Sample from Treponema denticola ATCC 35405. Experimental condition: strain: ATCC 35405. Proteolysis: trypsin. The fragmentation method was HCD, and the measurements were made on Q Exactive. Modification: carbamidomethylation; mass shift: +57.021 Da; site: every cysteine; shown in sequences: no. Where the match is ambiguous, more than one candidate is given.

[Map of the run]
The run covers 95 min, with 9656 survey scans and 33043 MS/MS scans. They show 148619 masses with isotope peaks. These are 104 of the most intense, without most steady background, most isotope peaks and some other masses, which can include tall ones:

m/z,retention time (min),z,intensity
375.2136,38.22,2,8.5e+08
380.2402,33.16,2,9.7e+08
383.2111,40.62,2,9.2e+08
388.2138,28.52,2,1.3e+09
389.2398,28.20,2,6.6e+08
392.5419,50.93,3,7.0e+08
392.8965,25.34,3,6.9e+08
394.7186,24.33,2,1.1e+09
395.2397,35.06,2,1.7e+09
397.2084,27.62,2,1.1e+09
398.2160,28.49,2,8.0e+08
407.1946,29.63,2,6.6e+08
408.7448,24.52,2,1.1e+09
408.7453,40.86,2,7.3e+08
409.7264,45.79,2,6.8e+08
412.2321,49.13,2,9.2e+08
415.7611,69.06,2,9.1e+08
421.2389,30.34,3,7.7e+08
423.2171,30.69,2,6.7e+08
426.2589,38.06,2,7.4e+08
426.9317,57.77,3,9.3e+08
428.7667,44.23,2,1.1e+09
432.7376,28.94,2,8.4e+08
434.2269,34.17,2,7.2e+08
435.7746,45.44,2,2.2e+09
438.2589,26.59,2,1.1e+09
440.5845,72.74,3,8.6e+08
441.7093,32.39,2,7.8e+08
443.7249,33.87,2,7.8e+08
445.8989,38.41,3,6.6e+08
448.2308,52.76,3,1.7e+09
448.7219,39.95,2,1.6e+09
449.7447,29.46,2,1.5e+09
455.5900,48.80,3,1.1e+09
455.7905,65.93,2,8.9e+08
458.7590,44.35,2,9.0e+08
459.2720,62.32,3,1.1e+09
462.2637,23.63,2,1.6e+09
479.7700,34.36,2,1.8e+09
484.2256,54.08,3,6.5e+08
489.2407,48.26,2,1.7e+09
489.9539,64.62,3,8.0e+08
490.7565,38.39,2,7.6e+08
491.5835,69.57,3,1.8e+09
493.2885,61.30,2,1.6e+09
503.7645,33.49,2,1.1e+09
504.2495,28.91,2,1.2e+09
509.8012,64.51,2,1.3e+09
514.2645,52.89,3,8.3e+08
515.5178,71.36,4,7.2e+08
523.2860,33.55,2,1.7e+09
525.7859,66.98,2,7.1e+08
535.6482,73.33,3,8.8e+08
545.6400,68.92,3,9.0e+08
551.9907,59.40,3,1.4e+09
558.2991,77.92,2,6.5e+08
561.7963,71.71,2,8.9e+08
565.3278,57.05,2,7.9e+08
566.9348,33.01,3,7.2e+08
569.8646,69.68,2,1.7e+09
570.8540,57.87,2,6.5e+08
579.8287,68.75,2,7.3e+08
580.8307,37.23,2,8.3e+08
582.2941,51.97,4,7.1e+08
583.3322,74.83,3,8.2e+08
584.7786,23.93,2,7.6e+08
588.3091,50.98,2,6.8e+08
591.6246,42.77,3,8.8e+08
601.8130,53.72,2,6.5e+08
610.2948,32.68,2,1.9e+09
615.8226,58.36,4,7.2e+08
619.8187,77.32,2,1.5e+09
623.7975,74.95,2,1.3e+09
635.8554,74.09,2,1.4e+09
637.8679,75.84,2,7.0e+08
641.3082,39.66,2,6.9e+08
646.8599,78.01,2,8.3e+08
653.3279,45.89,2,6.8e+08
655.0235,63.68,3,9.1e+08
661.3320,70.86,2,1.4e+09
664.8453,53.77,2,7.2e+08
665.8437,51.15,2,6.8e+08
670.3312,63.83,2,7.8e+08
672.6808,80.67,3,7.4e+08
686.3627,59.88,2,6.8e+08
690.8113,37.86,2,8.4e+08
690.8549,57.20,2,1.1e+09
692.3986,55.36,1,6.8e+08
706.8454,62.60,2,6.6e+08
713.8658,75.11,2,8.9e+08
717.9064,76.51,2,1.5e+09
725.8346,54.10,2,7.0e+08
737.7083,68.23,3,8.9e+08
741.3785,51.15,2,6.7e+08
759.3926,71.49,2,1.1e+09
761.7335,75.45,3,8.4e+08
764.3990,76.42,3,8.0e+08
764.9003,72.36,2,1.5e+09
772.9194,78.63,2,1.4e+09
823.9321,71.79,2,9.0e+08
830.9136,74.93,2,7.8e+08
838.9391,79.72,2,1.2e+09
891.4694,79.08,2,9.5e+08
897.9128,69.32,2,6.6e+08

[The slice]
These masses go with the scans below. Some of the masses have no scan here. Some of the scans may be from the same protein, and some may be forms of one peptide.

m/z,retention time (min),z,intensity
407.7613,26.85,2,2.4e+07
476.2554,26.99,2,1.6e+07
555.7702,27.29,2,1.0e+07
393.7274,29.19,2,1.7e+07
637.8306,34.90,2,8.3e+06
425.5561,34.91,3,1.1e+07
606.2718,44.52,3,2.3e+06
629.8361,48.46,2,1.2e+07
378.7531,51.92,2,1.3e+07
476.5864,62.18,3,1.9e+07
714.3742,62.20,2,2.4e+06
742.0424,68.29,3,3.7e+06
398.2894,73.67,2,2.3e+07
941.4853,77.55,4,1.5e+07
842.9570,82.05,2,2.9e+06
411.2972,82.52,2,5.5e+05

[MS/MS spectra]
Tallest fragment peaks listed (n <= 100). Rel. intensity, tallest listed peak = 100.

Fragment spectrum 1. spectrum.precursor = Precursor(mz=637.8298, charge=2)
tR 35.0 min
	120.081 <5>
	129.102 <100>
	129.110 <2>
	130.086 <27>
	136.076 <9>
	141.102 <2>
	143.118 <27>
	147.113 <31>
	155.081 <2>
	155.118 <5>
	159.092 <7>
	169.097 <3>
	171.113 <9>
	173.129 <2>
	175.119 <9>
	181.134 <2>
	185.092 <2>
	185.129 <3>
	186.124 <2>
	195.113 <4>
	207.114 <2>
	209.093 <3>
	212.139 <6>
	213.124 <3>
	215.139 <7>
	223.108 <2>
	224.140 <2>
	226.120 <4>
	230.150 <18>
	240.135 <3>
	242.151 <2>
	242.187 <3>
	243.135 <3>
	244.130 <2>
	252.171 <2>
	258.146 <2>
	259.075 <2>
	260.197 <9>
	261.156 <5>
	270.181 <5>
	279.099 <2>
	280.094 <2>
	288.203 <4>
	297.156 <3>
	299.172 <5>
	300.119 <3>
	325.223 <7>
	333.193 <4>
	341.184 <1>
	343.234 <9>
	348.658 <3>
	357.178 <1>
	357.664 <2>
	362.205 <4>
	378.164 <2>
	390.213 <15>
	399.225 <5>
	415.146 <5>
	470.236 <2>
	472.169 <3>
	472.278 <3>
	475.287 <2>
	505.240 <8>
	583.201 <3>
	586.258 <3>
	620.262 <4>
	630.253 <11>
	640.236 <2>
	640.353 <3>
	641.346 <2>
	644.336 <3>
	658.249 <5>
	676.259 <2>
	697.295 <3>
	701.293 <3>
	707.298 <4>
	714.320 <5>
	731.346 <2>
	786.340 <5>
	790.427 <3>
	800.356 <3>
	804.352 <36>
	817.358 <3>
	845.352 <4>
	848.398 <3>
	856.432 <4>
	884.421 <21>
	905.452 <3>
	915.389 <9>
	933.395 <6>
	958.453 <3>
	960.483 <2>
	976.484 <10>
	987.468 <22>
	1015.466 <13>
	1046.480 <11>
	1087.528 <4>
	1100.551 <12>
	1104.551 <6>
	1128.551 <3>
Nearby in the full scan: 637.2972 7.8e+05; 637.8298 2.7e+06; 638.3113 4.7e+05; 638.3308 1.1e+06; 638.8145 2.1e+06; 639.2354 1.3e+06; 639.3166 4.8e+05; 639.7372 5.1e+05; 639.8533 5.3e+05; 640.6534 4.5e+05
Best hit: GLQADRENMLK
How sure: 0.99
Protein: Adenylosuccinate lyase, putative (TDE_1499, Q73MK9)
Fragment ions: 129.102 y1-H2O, 147.113 y1, 143.118 a2, 130.086 y1-NH3, 987.468 a9, 884.421 b8, 1015.466 b9, 1100.551 a10, 976.484 y8, 260.197 y2, 171.113 b2, 1104.551 y9, 299.172 b3, 1087.528 y9-NH3, 856.432 a8, 790.427 y6, 1128.551 b10, 905.452 y7, 242.187 y2-H2O, 641.346 b6
Apparently also in the isolation window: TKIEPSDDGWK (2+), giving 230.150 b2, 333.193 y2, 343.234 b3, 390.213 y3, 472.278 b4, 505.240 y4, 707.298 y6, 804.352 y7, 933.395 y8, 1046.480 y9

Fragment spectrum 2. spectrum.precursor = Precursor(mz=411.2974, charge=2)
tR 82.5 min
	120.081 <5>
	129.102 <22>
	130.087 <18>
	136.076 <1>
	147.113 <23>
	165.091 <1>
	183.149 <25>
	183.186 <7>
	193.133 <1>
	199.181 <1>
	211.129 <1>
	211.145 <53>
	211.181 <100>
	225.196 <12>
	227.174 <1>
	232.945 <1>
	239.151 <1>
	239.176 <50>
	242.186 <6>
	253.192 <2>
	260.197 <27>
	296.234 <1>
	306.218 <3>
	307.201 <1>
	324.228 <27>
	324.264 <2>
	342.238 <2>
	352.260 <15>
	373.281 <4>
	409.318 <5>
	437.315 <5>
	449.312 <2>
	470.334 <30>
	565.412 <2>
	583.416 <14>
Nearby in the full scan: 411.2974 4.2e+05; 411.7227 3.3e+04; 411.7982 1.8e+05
Best hit: [+26.0157]-VIIPLLK
How sure: 0.85
Protein: Adenylosuccinate lyase, putative (TDE_1499, Q73MK9)
Fragment ions: 211.181 a2, 211.145 internal IP, 239.176 b2, 470.334 y4, 324.228 internal IIP, 260.197 y2, 183.149 internal IP-CO, 147.113 y1, 129.102 y1-H2O, 130.087 y1-NH3, 352.260 b3, 583.416 y5, 242.186 y2-H2O, 437.315 internal IIPL, 373.281 y3, 449.312 b4, 324.264 a3, 227.174 internal II, 199.181 internal II-CO

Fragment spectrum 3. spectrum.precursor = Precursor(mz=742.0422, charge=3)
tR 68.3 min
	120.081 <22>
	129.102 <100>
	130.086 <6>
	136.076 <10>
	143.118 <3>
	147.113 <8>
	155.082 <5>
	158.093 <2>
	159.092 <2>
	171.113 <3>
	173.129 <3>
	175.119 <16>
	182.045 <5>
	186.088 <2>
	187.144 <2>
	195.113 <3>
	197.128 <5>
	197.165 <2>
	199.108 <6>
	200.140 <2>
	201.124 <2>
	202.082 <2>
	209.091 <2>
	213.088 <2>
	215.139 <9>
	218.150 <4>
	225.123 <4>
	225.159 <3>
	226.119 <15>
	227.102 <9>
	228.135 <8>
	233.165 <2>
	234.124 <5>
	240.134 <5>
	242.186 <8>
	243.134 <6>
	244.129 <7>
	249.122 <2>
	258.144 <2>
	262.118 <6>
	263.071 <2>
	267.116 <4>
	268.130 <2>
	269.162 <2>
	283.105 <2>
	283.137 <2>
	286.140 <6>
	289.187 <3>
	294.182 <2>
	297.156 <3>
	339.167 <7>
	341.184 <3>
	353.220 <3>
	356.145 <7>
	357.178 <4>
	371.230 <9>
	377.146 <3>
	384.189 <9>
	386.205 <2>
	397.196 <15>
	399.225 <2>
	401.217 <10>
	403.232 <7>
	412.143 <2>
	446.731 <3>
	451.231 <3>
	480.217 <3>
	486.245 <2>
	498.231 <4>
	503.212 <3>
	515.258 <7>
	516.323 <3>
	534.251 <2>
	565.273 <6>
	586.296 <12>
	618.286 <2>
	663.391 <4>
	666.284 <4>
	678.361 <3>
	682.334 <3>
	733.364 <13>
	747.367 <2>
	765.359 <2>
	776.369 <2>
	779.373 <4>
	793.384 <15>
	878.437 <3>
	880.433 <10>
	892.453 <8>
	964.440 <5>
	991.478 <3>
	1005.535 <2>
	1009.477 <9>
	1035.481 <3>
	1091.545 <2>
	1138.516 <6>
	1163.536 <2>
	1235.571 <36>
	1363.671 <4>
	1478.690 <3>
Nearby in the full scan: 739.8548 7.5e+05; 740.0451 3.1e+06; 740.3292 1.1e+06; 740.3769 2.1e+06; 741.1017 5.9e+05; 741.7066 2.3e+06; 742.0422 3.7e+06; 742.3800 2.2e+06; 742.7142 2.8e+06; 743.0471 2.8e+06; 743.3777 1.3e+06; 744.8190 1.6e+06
Best hit: LKELNFDKPEEFFANPER isolated at M+1
How sure: 0.99
Protein: Adenylosuccinate lyase, putative (TDE_1499, Q73MK9)
Fragment ions: 1235.571 y10, 120.081 imm(F), 175.119 y1, 733.364 y6, 586.296 y5, 880.433 y7, 401.217 y3, 371.230 b3, 1009.477 y8, 384.189 y3-NH3, 242.186 b2, 515.258 y4, 339.167 internal ELN-H2O, 356.145 internal PEE, 1138.516 y9, 498.231 y4-NH3, 357.178 internal ELN, 1363.671 y11, 377.146 internal NFD, 1478.690 y12, 353.220 b3-H2O, 991.478 y16++, 682.334 y11++, 341.184 internal DKP, 503.212 internal PEEF, 225.159 b2-NH3, 158.093 y1-NH3, 618.286 y10++

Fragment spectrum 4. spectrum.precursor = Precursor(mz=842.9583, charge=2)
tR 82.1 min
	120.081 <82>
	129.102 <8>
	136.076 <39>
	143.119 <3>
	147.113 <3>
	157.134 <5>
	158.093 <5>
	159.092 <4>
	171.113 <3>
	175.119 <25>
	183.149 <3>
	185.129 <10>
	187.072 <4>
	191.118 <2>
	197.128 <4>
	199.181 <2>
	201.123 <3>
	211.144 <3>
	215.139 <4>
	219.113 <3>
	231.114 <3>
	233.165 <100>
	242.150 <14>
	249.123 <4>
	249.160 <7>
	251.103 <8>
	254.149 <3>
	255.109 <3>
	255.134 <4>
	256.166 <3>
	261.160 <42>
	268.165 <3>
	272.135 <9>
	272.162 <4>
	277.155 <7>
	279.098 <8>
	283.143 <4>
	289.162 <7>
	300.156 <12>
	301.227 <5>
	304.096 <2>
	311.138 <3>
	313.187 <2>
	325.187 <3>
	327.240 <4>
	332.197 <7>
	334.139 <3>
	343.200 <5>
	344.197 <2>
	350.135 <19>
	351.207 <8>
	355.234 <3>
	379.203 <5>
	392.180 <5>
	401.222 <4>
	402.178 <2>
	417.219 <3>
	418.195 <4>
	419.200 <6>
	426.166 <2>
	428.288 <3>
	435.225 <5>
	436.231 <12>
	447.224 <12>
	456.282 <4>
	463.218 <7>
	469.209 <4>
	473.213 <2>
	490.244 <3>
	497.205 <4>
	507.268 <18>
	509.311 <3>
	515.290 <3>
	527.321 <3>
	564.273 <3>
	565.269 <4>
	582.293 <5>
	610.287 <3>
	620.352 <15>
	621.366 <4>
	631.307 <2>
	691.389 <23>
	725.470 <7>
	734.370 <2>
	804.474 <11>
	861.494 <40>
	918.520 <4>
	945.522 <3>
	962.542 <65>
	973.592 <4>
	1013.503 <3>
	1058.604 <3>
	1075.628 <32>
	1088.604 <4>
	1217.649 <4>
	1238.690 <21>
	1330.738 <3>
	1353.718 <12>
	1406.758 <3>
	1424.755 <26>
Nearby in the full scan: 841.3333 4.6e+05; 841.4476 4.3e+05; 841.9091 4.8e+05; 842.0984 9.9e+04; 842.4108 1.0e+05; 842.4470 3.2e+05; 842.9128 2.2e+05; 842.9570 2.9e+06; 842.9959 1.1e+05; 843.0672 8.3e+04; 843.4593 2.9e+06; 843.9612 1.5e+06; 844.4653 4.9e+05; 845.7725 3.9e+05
Best hit: FIADYLTGLALAFNR
How sure: 0.99
Protein: Adenylosuccinate lyase, putative (TDE_1499, Q73MK9)
Fragment ions: 233.165 a2, 120.081 imm(F), 962.542 y9, 261.160 b2, 861.494 y8, 136.076 imm(Y), 1075.628 y10, 1424.755 y13, 175.119 y1, 691.389 y6, 1238.690 y11, 350.135 internal ADY, 507.268 y4, 620.352 y5, 242.150 internal GLA, 1353.718 y12, 436.231 y3, 300.156 internal IAD, 447.224 b4, 804.474 y7, 185.129 internal IA, 272.135 y2-NH3, 279.098 internal DY, 251.103 internal DY-CO, 332.197 b3, 249.160 internal YL-CO, 289.162 y2, 277.155 internal YL, 463.218 internal IADY, 419.200 y3-NH3, 158.093 y1-NH3, 435.225 internal YLTG, 343.200 internal TGLA, 392.180 internal DYL, 582.293 a5, 157.134 internal IA-CO, 272.162 internal LTG, 215.139 internal LT, 197.128 internal LT-H2O, 187.072 internal AD, 219.113 internal AF, 490.244 y4-NH3, 171.113 internal GL, 254.149 internal LTG-H2O, 355.234 internal GLAL, 256.166 internal ALA, 945.522 y9-NH3, 610.287 b5, 143.119 internal GL-CO, 1058.604 y10-NH3, 191.118 internal AF-CO

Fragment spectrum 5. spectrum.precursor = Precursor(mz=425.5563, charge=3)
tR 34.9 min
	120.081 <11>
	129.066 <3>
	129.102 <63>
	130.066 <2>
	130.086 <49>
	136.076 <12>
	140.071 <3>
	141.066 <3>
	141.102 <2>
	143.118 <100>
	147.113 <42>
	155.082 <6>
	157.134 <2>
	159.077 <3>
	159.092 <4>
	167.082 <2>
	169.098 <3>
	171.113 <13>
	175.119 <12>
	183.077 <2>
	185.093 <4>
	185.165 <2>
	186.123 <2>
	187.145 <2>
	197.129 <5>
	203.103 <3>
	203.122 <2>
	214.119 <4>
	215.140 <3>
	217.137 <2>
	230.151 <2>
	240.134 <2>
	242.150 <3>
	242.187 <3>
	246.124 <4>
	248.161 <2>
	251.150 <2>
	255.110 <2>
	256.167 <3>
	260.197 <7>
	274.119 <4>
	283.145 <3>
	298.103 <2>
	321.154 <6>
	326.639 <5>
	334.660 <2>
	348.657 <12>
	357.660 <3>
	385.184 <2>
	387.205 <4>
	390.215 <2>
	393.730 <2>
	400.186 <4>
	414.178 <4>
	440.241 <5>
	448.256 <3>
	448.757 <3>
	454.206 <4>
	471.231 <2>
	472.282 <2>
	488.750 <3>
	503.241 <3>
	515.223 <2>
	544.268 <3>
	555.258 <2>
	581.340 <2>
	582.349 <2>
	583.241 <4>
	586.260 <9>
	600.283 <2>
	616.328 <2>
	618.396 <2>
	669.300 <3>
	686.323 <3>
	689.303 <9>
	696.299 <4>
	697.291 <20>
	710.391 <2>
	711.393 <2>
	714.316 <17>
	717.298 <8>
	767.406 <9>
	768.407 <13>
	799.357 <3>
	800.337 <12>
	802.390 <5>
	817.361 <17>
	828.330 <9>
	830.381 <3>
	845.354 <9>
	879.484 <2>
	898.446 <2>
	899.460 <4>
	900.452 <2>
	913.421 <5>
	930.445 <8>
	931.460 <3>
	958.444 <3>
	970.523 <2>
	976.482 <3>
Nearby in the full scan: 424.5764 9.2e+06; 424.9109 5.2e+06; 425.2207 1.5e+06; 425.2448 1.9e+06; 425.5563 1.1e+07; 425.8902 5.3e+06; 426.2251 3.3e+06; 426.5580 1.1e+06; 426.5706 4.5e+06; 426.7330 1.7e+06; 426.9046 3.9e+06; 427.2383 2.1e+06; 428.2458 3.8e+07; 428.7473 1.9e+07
The same neutral mass as scan 1, in a different charge state and at about the same time. Recurring here: that scan's b2, y1, y2 and y8.
Best hit: GLQADRENMLK
How sure: 0.90
Protein: Adenylosuccinate lyase, putative (TDE_1499, Q73MK9)
Fragment ions: 143.118 a2, 129.102 y1-H2O, 130.086 y1-NH3, 147.113 y1, 171.113 b2, 260.197 y2, 387.205 y6-NH3++, 544.268 y9-NH3++, 488.750 y8++, 976.482 y8, 242.187 y2-H2O, 471.231 internal QADR, 515.223 internal DREN

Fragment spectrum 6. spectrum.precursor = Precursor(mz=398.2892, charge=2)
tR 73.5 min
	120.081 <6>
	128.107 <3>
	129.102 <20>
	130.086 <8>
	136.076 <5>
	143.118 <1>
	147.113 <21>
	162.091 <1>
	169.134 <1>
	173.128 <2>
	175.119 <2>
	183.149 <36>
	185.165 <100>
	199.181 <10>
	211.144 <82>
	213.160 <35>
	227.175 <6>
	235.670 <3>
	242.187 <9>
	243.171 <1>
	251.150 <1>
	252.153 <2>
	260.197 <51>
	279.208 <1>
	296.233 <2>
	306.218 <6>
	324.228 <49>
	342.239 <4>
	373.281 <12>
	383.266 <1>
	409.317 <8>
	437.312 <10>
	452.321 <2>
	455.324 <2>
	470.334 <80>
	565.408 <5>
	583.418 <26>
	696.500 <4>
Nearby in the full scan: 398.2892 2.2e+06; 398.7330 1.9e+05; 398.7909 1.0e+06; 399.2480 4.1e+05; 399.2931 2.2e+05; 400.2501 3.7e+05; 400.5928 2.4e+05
Against scan 2, the neutral mass is about 26.02 Da lighter. The peaks in common include scan 2's y1, y2, y3, y4 and y5. Shifted by that mass: scan 2's b2 to 213.160.
Best hit: VIIPLLK
How sure: 0.99
Protein: Adenylosuccinate lyase, putative (TDE_1499, Q73MK9)
Fragment ions: 185.165 a2, 211.144 internal IP, 470.334 y4, 260.197 y2, 324.228 internal IIP, 183.149 internal IP-CO, 213.160 b2, 583.418 y5, 147.113 y1, 129.102 y1-H2O, 373.281 y3, 199.181 internal II-CO, 437.312 internal IIPL, 242.187 y2-H2O, 130.086 y1-NH3, 227.175 internal II, 696.500 y6, 235.670 y4++, 452.321 y4-H2O, 243.171 y2-NH3

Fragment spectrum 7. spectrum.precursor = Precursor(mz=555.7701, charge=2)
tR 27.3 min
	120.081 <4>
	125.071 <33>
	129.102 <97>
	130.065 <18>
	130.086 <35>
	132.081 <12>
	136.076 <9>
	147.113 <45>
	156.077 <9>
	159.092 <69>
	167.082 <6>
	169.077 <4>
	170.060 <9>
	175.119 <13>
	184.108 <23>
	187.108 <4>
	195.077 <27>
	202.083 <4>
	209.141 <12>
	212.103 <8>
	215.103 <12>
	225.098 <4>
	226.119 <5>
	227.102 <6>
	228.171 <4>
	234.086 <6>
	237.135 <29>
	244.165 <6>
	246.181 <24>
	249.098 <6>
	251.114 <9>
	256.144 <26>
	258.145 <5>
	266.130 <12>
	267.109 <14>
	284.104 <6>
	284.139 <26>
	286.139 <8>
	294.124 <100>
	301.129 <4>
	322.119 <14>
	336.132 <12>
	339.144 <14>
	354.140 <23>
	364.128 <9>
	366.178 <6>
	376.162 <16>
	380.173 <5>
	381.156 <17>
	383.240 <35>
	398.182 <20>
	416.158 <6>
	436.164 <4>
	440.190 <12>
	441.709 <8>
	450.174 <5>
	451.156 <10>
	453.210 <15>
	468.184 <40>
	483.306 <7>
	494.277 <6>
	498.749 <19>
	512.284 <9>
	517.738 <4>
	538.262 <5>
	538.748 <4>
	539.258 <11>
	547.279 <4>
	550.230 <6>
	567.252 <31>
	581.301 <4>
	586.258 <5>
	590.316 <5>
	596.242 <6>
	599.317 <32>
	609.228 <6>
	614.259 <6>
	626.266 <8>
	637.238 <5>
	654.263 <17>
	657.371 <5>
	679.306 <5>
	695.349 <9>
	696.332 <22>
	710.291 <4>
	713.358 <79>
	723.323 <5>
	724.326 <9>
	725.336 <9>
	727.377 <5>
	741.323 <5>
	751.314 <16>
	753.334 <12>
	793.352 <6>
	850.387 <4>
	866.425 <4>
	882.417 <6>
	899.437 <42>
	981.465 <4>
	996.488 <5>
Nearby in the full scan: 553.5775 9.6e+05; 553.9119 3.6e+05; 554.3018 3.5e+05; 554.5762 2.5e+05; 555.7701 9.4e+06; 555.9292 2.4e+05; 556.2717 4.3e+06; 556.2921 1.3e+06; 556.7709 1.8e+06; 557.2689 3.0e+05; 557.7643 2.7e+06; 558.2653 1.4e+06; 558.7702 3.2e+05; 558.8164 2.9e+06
Best hit: NPWNSEHVK
How sure: 0.99
Protein: Adenylosuccinate lyase, putative (TDE_1499, Q73MK9)
Fragment ions: 129.102 y1-H2O, 713.358 y6, 159.092 imm(W), 147.113 y1, 899.437 y7, 468.184 internal NSEH, 130.086 y1-NH3, 383.240 y3, 599.317 y5, 195.077 b2-NH3, 246.181 y2, 184.108 a2, 354.140 internal SEH, 696.332 y6-NH3, 398.182 b3, 498.749 y8++, 381.156 b3-NH3, 751.314 internal PWNSEH, 453.210 internal SEHV, 336.132 internal SEH-H2O, 695.349 y6-H2O, 512.284 y4, 212.103 b2, 441.709 y7-NH3++, 614.259 internal PWNSE, 366.178 internal EHV, 494.277 y4-H2O, 882.417 y7-NH3, 380.173 b3-H2O, 996.488 y8, 710.291 b6-H2O, 228.171 y2-H2O, 581.301 y5-H2O

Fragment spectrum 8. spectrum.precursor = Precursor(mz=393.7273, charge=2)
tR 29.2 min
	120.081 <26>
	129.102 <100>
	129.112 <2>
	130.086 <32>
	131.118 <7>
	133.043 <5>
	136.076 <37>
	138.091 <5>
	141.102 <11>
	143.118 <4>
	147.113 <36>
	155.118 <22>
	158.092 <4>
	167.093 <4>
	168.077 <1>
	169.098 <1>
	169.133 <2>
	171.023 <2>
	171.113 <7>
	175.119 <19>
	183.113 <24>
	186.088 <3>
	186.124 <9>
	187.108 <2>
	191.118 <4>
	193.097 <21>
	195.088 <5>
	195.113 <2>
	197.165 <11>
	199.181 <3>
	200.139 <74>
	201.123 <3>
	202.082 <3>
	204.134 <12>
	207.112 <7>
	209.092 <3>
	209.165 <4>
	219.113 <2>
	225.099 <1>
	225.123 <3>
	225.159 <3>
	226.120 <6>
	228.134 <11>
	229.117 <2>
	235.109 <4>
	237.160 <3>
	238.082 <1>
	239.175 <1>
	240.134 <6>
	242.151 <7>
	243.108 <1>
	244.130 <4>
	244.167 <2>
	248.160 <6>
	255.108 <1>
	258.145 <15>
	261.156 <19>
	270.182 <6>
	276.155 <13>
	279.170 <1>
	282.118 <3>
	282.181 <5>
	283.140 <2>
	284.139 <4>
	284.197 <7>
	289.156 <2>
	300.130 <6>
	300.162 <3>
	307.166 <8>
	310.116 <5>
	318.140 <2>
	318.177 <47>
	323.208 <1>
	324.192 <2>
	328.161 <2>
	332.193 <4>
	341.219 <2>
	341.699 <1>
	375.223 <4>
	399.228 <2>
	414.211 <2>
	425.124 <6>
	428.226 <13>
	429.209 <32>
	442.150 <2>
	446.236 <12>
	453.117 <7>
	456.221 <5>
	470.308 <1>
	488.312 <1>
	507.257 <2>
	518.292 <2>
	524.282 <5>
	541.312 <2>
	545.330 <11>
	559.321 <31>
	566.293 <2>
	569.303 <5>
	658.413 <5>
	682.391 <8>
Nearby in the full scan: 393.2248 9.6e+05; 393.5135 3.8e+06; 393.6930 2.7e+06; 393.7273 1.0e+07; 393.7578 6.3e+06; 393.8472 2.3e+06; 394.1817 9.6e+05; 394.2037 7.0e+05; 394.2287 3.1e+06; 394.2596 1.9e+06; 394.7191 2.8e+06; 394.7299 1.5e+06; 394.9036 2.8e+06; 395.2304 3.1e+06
Best hit: NLLQGGGK
How sure: 0.99
Protein: Adenylosuccinate lyase, putative (TDE_1499, Q73MK9)
Fragment ions: 129.102 y1-H2O, 200.139 a2, 318.177 y4, 147.113 y1, 130.086 y1-NH3, 429.209 y5-NH3, 559.321 y6, 261.156 y3, 446.236 y5, 204.134 y2, 228.134 b2, 186.124 y2-H2O, 300.130 internal QGGG, 244.130 y3-NH3, 566.293 b6-NH3, 187.108 y2-NH3, 324.192 b3-NH3, 341.219 b3, 323.208 b3-H2O, 243.108 internal QGG

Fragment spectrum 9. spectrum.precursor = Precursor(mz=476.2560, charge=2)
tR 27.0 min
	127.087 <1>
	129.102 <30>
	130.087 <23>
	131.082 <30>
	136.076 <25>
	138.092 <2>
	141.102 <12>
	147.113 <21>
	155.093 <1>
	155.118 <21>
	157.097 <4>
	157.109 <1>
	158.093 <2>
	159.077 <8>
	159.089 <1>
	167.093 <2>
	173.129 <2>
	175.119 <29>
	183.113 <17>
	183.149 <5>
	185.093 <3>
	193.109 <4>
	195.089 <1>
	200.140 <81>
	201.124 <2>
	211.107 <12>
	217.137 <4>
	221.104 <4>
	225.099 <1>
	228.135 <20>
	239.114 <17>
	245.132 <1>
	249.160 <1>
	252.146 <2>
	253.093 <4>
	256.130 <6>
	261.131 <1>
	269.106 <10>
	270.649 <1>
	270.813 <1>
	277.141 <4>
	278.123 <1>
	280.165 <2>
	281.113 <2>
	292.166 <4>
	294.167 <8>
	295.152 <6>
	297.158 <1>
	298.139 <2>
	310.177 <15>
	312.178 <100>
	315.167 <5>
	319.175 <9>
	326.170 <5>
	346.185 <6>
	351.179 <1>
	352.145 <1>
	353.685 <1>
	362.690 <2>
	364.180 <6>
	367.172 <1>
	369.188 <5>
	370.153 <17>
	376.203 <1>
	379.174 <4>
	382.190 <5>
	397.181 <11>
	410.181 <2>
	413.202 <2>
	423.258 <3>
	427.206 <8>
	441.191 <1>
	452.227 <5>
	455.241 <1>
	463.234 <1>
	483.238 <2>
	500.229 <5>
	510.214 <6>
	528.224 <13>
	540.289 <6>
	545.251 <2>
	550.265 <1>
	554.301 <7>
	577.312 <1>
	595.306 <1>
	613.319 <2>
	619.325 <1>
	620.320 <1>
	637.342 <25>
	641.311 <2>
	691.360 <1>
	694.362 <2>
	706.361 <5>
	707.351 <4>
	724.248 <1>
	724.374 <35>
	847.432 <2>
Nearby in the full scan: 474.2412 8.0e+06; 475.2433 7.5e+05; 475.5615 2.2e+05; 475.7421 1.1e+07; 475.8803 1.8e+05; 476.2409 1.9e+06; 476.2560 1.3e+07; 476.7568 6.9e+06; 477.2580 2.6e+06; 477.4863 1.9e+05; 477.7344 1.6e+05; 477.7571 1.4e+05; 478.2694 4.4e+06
Best hit: NISPIDHR
How sure: 0.99
Protein: Adenylosuccinate lyase, putative (TDE_1499, Q73MK9)
Fragment ions: 312.178 y2, 200.140 a2, 724.374 y6, 175.119 y1, 637.342 y5, 228.135 b2, 183.113 internal IS-H2O, 211.107 b2-NH3, 319.175 y5++, 427.206 y3, 294.167 y2-H2O, 295.152 y2-NH3, 540.289 y4, 315.167 b3, 706.361 y6-H2O, 326.170 internal PID, 253.093 internal DH, 707.351 y6-NH3, 157.097 internal SP-CO, 185.093 internal SP, 201.124 internal IS, 362.690 y6++, 410.181 y3-NH3, 173.129 internal IS-CO, 413.202 internal SPID, 298.139 b3-NH3, 158.093 y1-NH3, 297.158 b3-H2O, 353.685 y6-H2O++, 620.320 y5-NH3, 157.109 y1-H2O, 225.099 internal DH-CO, 270.649 y4++
Apparently also in the isolation window: SATHMIYK (2+), giving 147.113 y1, 159.077 b2, 310.177 y2, 397.181 b4, 423.258 y3, 528.224 b5, 554.301 y4, 641.311 b6, 691.360 y5

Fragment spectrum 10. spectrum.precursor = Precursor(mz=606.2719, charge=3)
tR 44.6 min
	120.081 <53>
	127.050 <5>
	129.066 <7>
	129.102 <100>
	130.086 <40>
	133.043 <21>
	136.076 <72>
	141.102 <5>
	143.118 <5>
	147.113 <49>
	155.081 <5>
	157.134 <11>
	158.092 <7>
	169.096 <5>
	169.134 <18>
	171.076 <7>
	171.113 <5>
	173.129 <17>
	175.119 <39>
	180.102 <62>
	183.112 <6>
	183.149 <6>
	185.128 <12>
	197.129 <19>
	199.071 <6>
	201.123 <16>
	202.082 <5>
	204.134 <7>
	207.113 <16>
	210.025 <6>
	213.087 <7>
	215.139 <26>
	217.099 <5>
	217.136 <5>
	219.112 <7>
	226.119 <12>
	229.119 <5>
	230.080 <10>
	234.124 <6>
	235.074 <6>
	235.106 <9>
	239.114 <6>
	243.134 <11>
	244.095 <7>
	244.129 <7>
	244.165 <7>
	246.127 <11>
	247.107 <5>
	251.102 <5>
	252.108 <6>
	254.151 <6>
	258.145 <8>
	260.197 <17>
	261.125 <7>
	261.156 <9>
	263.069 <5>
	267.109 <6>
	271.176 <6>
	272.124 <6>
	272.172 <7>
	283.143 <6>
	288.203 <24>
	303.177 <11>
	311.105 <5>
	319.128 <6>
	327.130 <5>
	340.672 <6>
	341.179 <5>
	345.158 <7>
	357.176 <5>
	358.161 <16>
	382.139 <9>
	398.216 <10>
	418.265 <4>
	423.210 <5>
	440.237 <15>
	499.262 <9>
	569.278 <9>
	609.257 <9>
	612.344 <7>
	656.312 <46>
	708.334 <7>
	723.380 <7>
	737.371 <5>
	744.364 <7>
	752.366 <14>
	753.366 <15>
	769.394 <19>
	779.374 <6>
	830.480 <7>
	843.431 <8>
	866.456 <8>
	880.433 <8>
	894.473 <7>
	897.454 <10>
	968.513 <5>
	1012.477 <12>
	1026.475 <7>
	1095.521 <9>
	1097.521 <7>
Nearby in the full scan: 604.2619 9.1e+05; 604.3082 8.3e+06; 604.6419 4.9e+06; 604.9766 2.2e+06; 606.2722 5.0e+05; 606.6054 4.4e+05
Best hit: IM[+15.9949]SFYM[+15.9949]DQISEHQR
How sure: 0.99
Protein: Adenylosuccinate lyase, putative (TDE_1499, Q73MK9)
Fragment ions: 136.076 imm(Y), 120.081 imm(F), 656.312 y5, 175.119 y1, 197.129 b2-CH4SO, 769.394 y6, 440.237 y3, 752.366 y6-NH3, 1012.477 y8, 303.177 y2, 897.454 y7, 569.278 y4, 1095.521 y9-CH4SO, 880.433 y7-NH3, 158.092 y1-NH3, 261.125 b2, 357.176 internal DQI, 423.210 y3-NH3

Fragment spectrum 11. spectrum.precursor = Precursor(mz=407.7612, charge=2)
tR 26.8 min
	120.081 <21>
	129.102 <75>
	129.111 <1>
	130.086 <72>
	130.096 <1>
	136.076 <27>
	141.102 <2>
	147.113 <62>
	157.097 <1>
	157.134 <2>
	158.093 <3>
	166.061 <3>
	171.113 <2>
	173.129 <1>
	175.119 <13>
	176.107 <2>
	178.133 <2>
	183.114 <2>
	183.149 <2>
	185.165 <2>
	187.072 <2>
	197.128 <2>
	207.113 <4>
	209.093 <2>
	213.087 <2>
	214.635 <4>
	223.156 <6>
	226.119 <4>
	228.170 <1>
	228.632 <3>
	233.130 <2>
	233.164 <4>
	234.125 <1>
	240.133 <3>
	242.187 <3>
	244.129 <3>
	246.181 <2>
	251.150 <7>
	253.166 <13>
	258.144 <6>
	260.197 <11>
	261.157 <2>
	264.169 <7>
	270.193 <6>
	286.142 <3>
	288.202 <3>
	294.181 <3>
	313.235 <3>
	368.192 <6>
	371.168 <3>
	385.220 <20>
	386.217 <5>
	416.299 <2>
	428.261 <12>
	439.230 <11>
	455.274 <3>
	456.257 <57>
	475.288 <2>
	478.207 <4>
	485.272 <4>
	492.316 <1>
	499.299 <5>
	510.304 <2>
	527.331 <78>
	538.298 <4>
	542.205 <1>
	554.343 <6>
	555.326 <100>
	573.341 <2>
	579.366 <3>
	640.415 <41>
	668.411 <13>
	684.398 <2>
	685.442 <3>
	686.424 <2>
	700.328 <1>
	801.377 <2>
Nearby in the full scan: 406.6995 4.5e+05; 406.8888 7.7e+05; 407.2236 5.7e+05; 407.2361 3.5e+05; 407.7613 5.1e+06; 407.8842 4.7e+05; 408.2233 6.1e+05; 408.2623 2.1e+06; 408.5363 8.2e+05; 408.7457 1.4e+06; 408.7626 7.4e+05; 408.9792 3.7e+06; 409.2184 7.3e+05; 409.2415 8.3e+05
Best hit: IRDAVIK
How sure: 0.90
Protein: Adenylosuccinate lyase, putative (TDE_1499, Q73MK9)
Fragment ions: 555.326 b5, 527.331 a5, 129.102 y1-H2O, 130.086 y1-NH3, 147.113 y1, 456.257 b4, 640.415 a6, 385.220 b3, 253.166 b2-NH3, 668.411 b6, 428.261 a4, 260.197 y2, 439.230 b4-NH3, 368.192 b3-NH3, 270.193 b2, 538.298 b5-NH3, 228.632 b4++, 286.142 internal DAV, 242.187 y2-H2O, 187.072 internal DA, 171.113 internal AV, 684.398 y6-NH3

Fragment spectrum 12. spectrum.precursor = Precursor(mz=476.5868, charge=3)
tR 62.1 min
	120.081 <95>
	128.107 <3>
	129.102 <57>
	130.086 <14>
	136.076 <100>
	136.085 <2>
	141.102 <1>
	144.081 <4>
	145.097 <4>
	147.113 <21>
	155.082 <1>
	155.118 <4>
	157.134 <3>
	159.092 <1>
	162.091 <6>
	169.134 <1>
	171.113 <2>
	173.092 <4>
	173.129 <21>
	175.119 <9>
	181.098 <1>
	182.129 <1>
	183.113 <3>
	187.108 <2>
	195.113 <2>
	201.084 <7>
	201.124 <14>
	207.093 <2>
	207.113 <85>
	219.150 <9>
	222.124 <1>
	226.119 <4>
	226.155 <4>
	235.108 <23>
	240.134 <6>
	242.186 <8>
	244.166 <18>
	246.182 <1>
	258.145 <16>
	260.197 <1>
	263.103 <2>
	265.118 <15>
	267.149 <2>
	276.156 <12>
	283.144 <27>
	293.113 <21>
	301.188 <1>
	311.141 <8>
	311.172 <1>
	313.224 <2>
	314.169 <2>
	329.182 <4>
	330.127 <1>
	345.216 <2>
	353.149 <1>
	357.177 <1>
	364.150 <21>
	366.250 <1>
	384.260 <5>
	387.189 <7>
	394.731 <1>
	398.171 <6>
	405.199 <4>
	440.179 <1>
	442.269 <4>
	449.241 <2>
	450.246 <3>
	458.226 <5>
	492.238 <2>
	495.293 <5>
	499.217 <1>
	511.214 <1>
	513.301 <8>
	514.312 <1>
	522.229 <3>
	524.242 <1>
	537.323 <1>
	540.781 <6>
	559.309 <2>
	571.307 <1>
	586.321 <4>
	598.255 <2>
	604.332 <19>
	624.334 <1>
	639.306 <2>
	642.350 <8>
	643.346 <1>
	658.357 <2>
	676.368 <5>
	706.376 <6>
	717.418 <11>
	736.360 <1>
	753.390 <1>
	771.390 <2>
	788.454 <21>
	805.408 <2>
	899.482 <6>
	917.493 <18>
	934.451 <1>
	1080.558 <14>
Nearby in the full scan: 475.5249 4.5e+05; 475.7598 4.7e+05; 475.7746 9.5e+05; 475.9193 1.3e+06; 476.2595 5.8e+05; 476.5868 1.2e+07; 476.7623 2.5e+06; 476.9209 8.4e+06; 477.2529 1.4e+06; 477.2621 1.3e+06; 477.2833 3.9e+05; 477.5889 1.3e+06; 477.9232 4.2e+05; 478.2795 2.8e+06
Best hit: ISFYEALKAEEK
How sure: 0.99
Protein: Adenylosuccinate lyase, putative (TDE_1499, Q73MK9)
Fragment ions: 136.076 imm(Y), 120.081 imm(F), 207.113 internal SF-CO, 129.102 y1-H2O, 283.144 internal FY-CO, 235.108 internal SF, 147.113 y1, 293.113 internal YE, 788.454 y7, 173.129 a2, 364.150 internal YEA, 604.332 y5, 917.493 y8, 258.145 y2-H2O, 265.118 internal YE-CO, 130.086 y1-NH3, 201.124 b2, 1080.558 y9, 276.156 y2, 717.418 y6, 242.186 internal LK, 311.141 internal FY, 387.189 y3-H2O, 899.482 y8-H2O, 398.171 internal SFY, 540.781 y9++, 384.260 internal ALKA, 458.226 y4-H2O, 329.182 internal KAE, 405.199 y3, 442.269 internal EALK, 586.321 y5-H2O, 183.113 b2-H2O, 450.246 y8-H2O++, 313.224 internal ALK, 314.169 internal EAL, 440.179 internal FYE, 311.172 internal KAE-H2O, 394.731 y7++

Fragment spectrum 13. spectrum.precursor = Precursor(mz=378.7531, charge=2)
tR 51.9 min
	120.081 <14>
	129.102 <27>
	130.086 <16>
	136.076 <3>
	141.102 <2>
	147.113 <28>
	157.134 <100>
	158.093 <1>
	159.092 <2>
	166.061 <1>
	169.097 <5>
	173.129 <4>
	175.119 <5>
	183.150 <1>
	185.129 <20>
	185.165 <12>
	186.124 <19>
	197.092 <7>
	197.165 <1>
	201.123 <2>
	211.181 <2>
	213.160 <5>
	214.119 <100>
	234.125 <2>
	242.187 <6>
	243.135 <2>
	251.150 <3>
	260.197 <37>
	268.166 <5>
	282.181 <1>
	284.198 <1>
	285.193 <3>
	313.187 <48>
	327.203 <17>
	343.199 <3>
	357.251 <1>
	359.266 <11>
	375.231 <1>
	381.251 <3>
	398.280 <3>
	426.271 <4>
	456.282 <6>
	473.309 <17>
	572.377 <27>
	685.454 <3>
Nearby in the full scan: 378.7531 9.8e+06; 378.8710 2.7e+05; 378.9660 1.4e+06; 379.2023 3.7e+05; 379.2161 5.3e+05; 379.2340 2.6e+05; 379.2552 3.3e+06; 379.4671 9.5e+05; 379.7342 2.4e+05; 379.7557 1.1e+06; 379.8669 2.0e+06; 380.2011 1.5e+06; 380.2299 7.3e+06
Best hit: ALVNVLK
How sure: 0.99
Protein: Adenylosuccinate lyase, putative (TDE_1499, Q73MK9)
Fragment ions: 214.119 internal VN, 157.134 a2, 313.187 internal VNV, 260.197 y2, 147.113 y1, 572.377 y5, 129.102 y1-H2O, 185.129 b2, 186.124 internal VN-CO, 327.203 internal LVN, 473.309 y4, 130.086 y1-NH3, 185.165 internal LV-CO, 359.266 y3, 456.282 y4-NH3, 242.187 y2-H2O, 213.160 internal LV, 426.271 internal LVNV, 284.198 b3

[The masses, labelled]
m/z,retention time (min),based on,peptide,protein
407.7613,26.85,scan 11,IRDAVIK,"Adenylosuccinate lyase, putative (Q73MK9)"
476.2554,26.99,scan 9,NISPIDHR,"Adenylosuccinate lyase, putative (Q73MK9)"
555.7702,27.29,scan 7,NPWNSEHVK,"Adenylosuccinate lyase, putative (Q73MK9)"
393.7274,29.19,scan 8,NLLQGGGK,"Adenylosuccinate lyase, putative (Q73MK9)"
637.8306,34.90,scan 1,GLQADRENMLK,"Adenylosuccinate lyase, putative (Q73MK9)"
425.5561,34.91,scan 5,GLQADRENMLK,"Adenylosuccinate lyase, putative (Q73MK9)"
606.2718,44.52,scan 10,IM[+15.9949]SFYM[+15.9949]DQISEHQR,"Adenylosuccinate lyase, putative (Q73MK9)"
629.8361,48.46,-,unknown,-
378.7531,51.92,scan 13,ALVNVLK,"Adenylosuccinate lyase, putative (Q73MK9)"
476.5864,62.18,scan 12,ISFYEALKAEEK,"Adenylosuccinate lyase, putative (Q73MK9)"
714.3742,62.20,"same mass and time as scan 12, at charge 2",ISFYEALKAEEK,"Adenylosuccinate lyase, putative (Q73MK9)"
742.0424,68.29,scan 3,LKELNFDKPEEFFANPER isolated at M+1,"Adenylosuccinate lyase, putative (Q73MK9)"
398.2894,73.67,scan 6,VIIPLLK,"Adenylosuccinate lyase, putative (Q73MK9)"
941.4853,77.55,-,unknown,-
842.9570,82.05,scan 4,FIADYLTGLALAFNR,"Adenylosuccinate lyase, putative (Q73MK9)"
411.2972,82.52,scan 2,[+26.0157]-VIIPLLK,"Adenylosuccinate lyase, putative (Q73MK9)"

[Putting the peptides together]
- Scans 1, 2, 3, 4, 5, 6, 7, 8, 9, 10, 11, 12 and 13: 11 peptides of Adenylosuccinate lyase, putative (TDE_1499, Q73MK9). These scans cover residues 9-16, 100-106, 135-148, 305-313, 323-336, 346-360, 367-385, 423-434 and 443-460 of its 480 residues.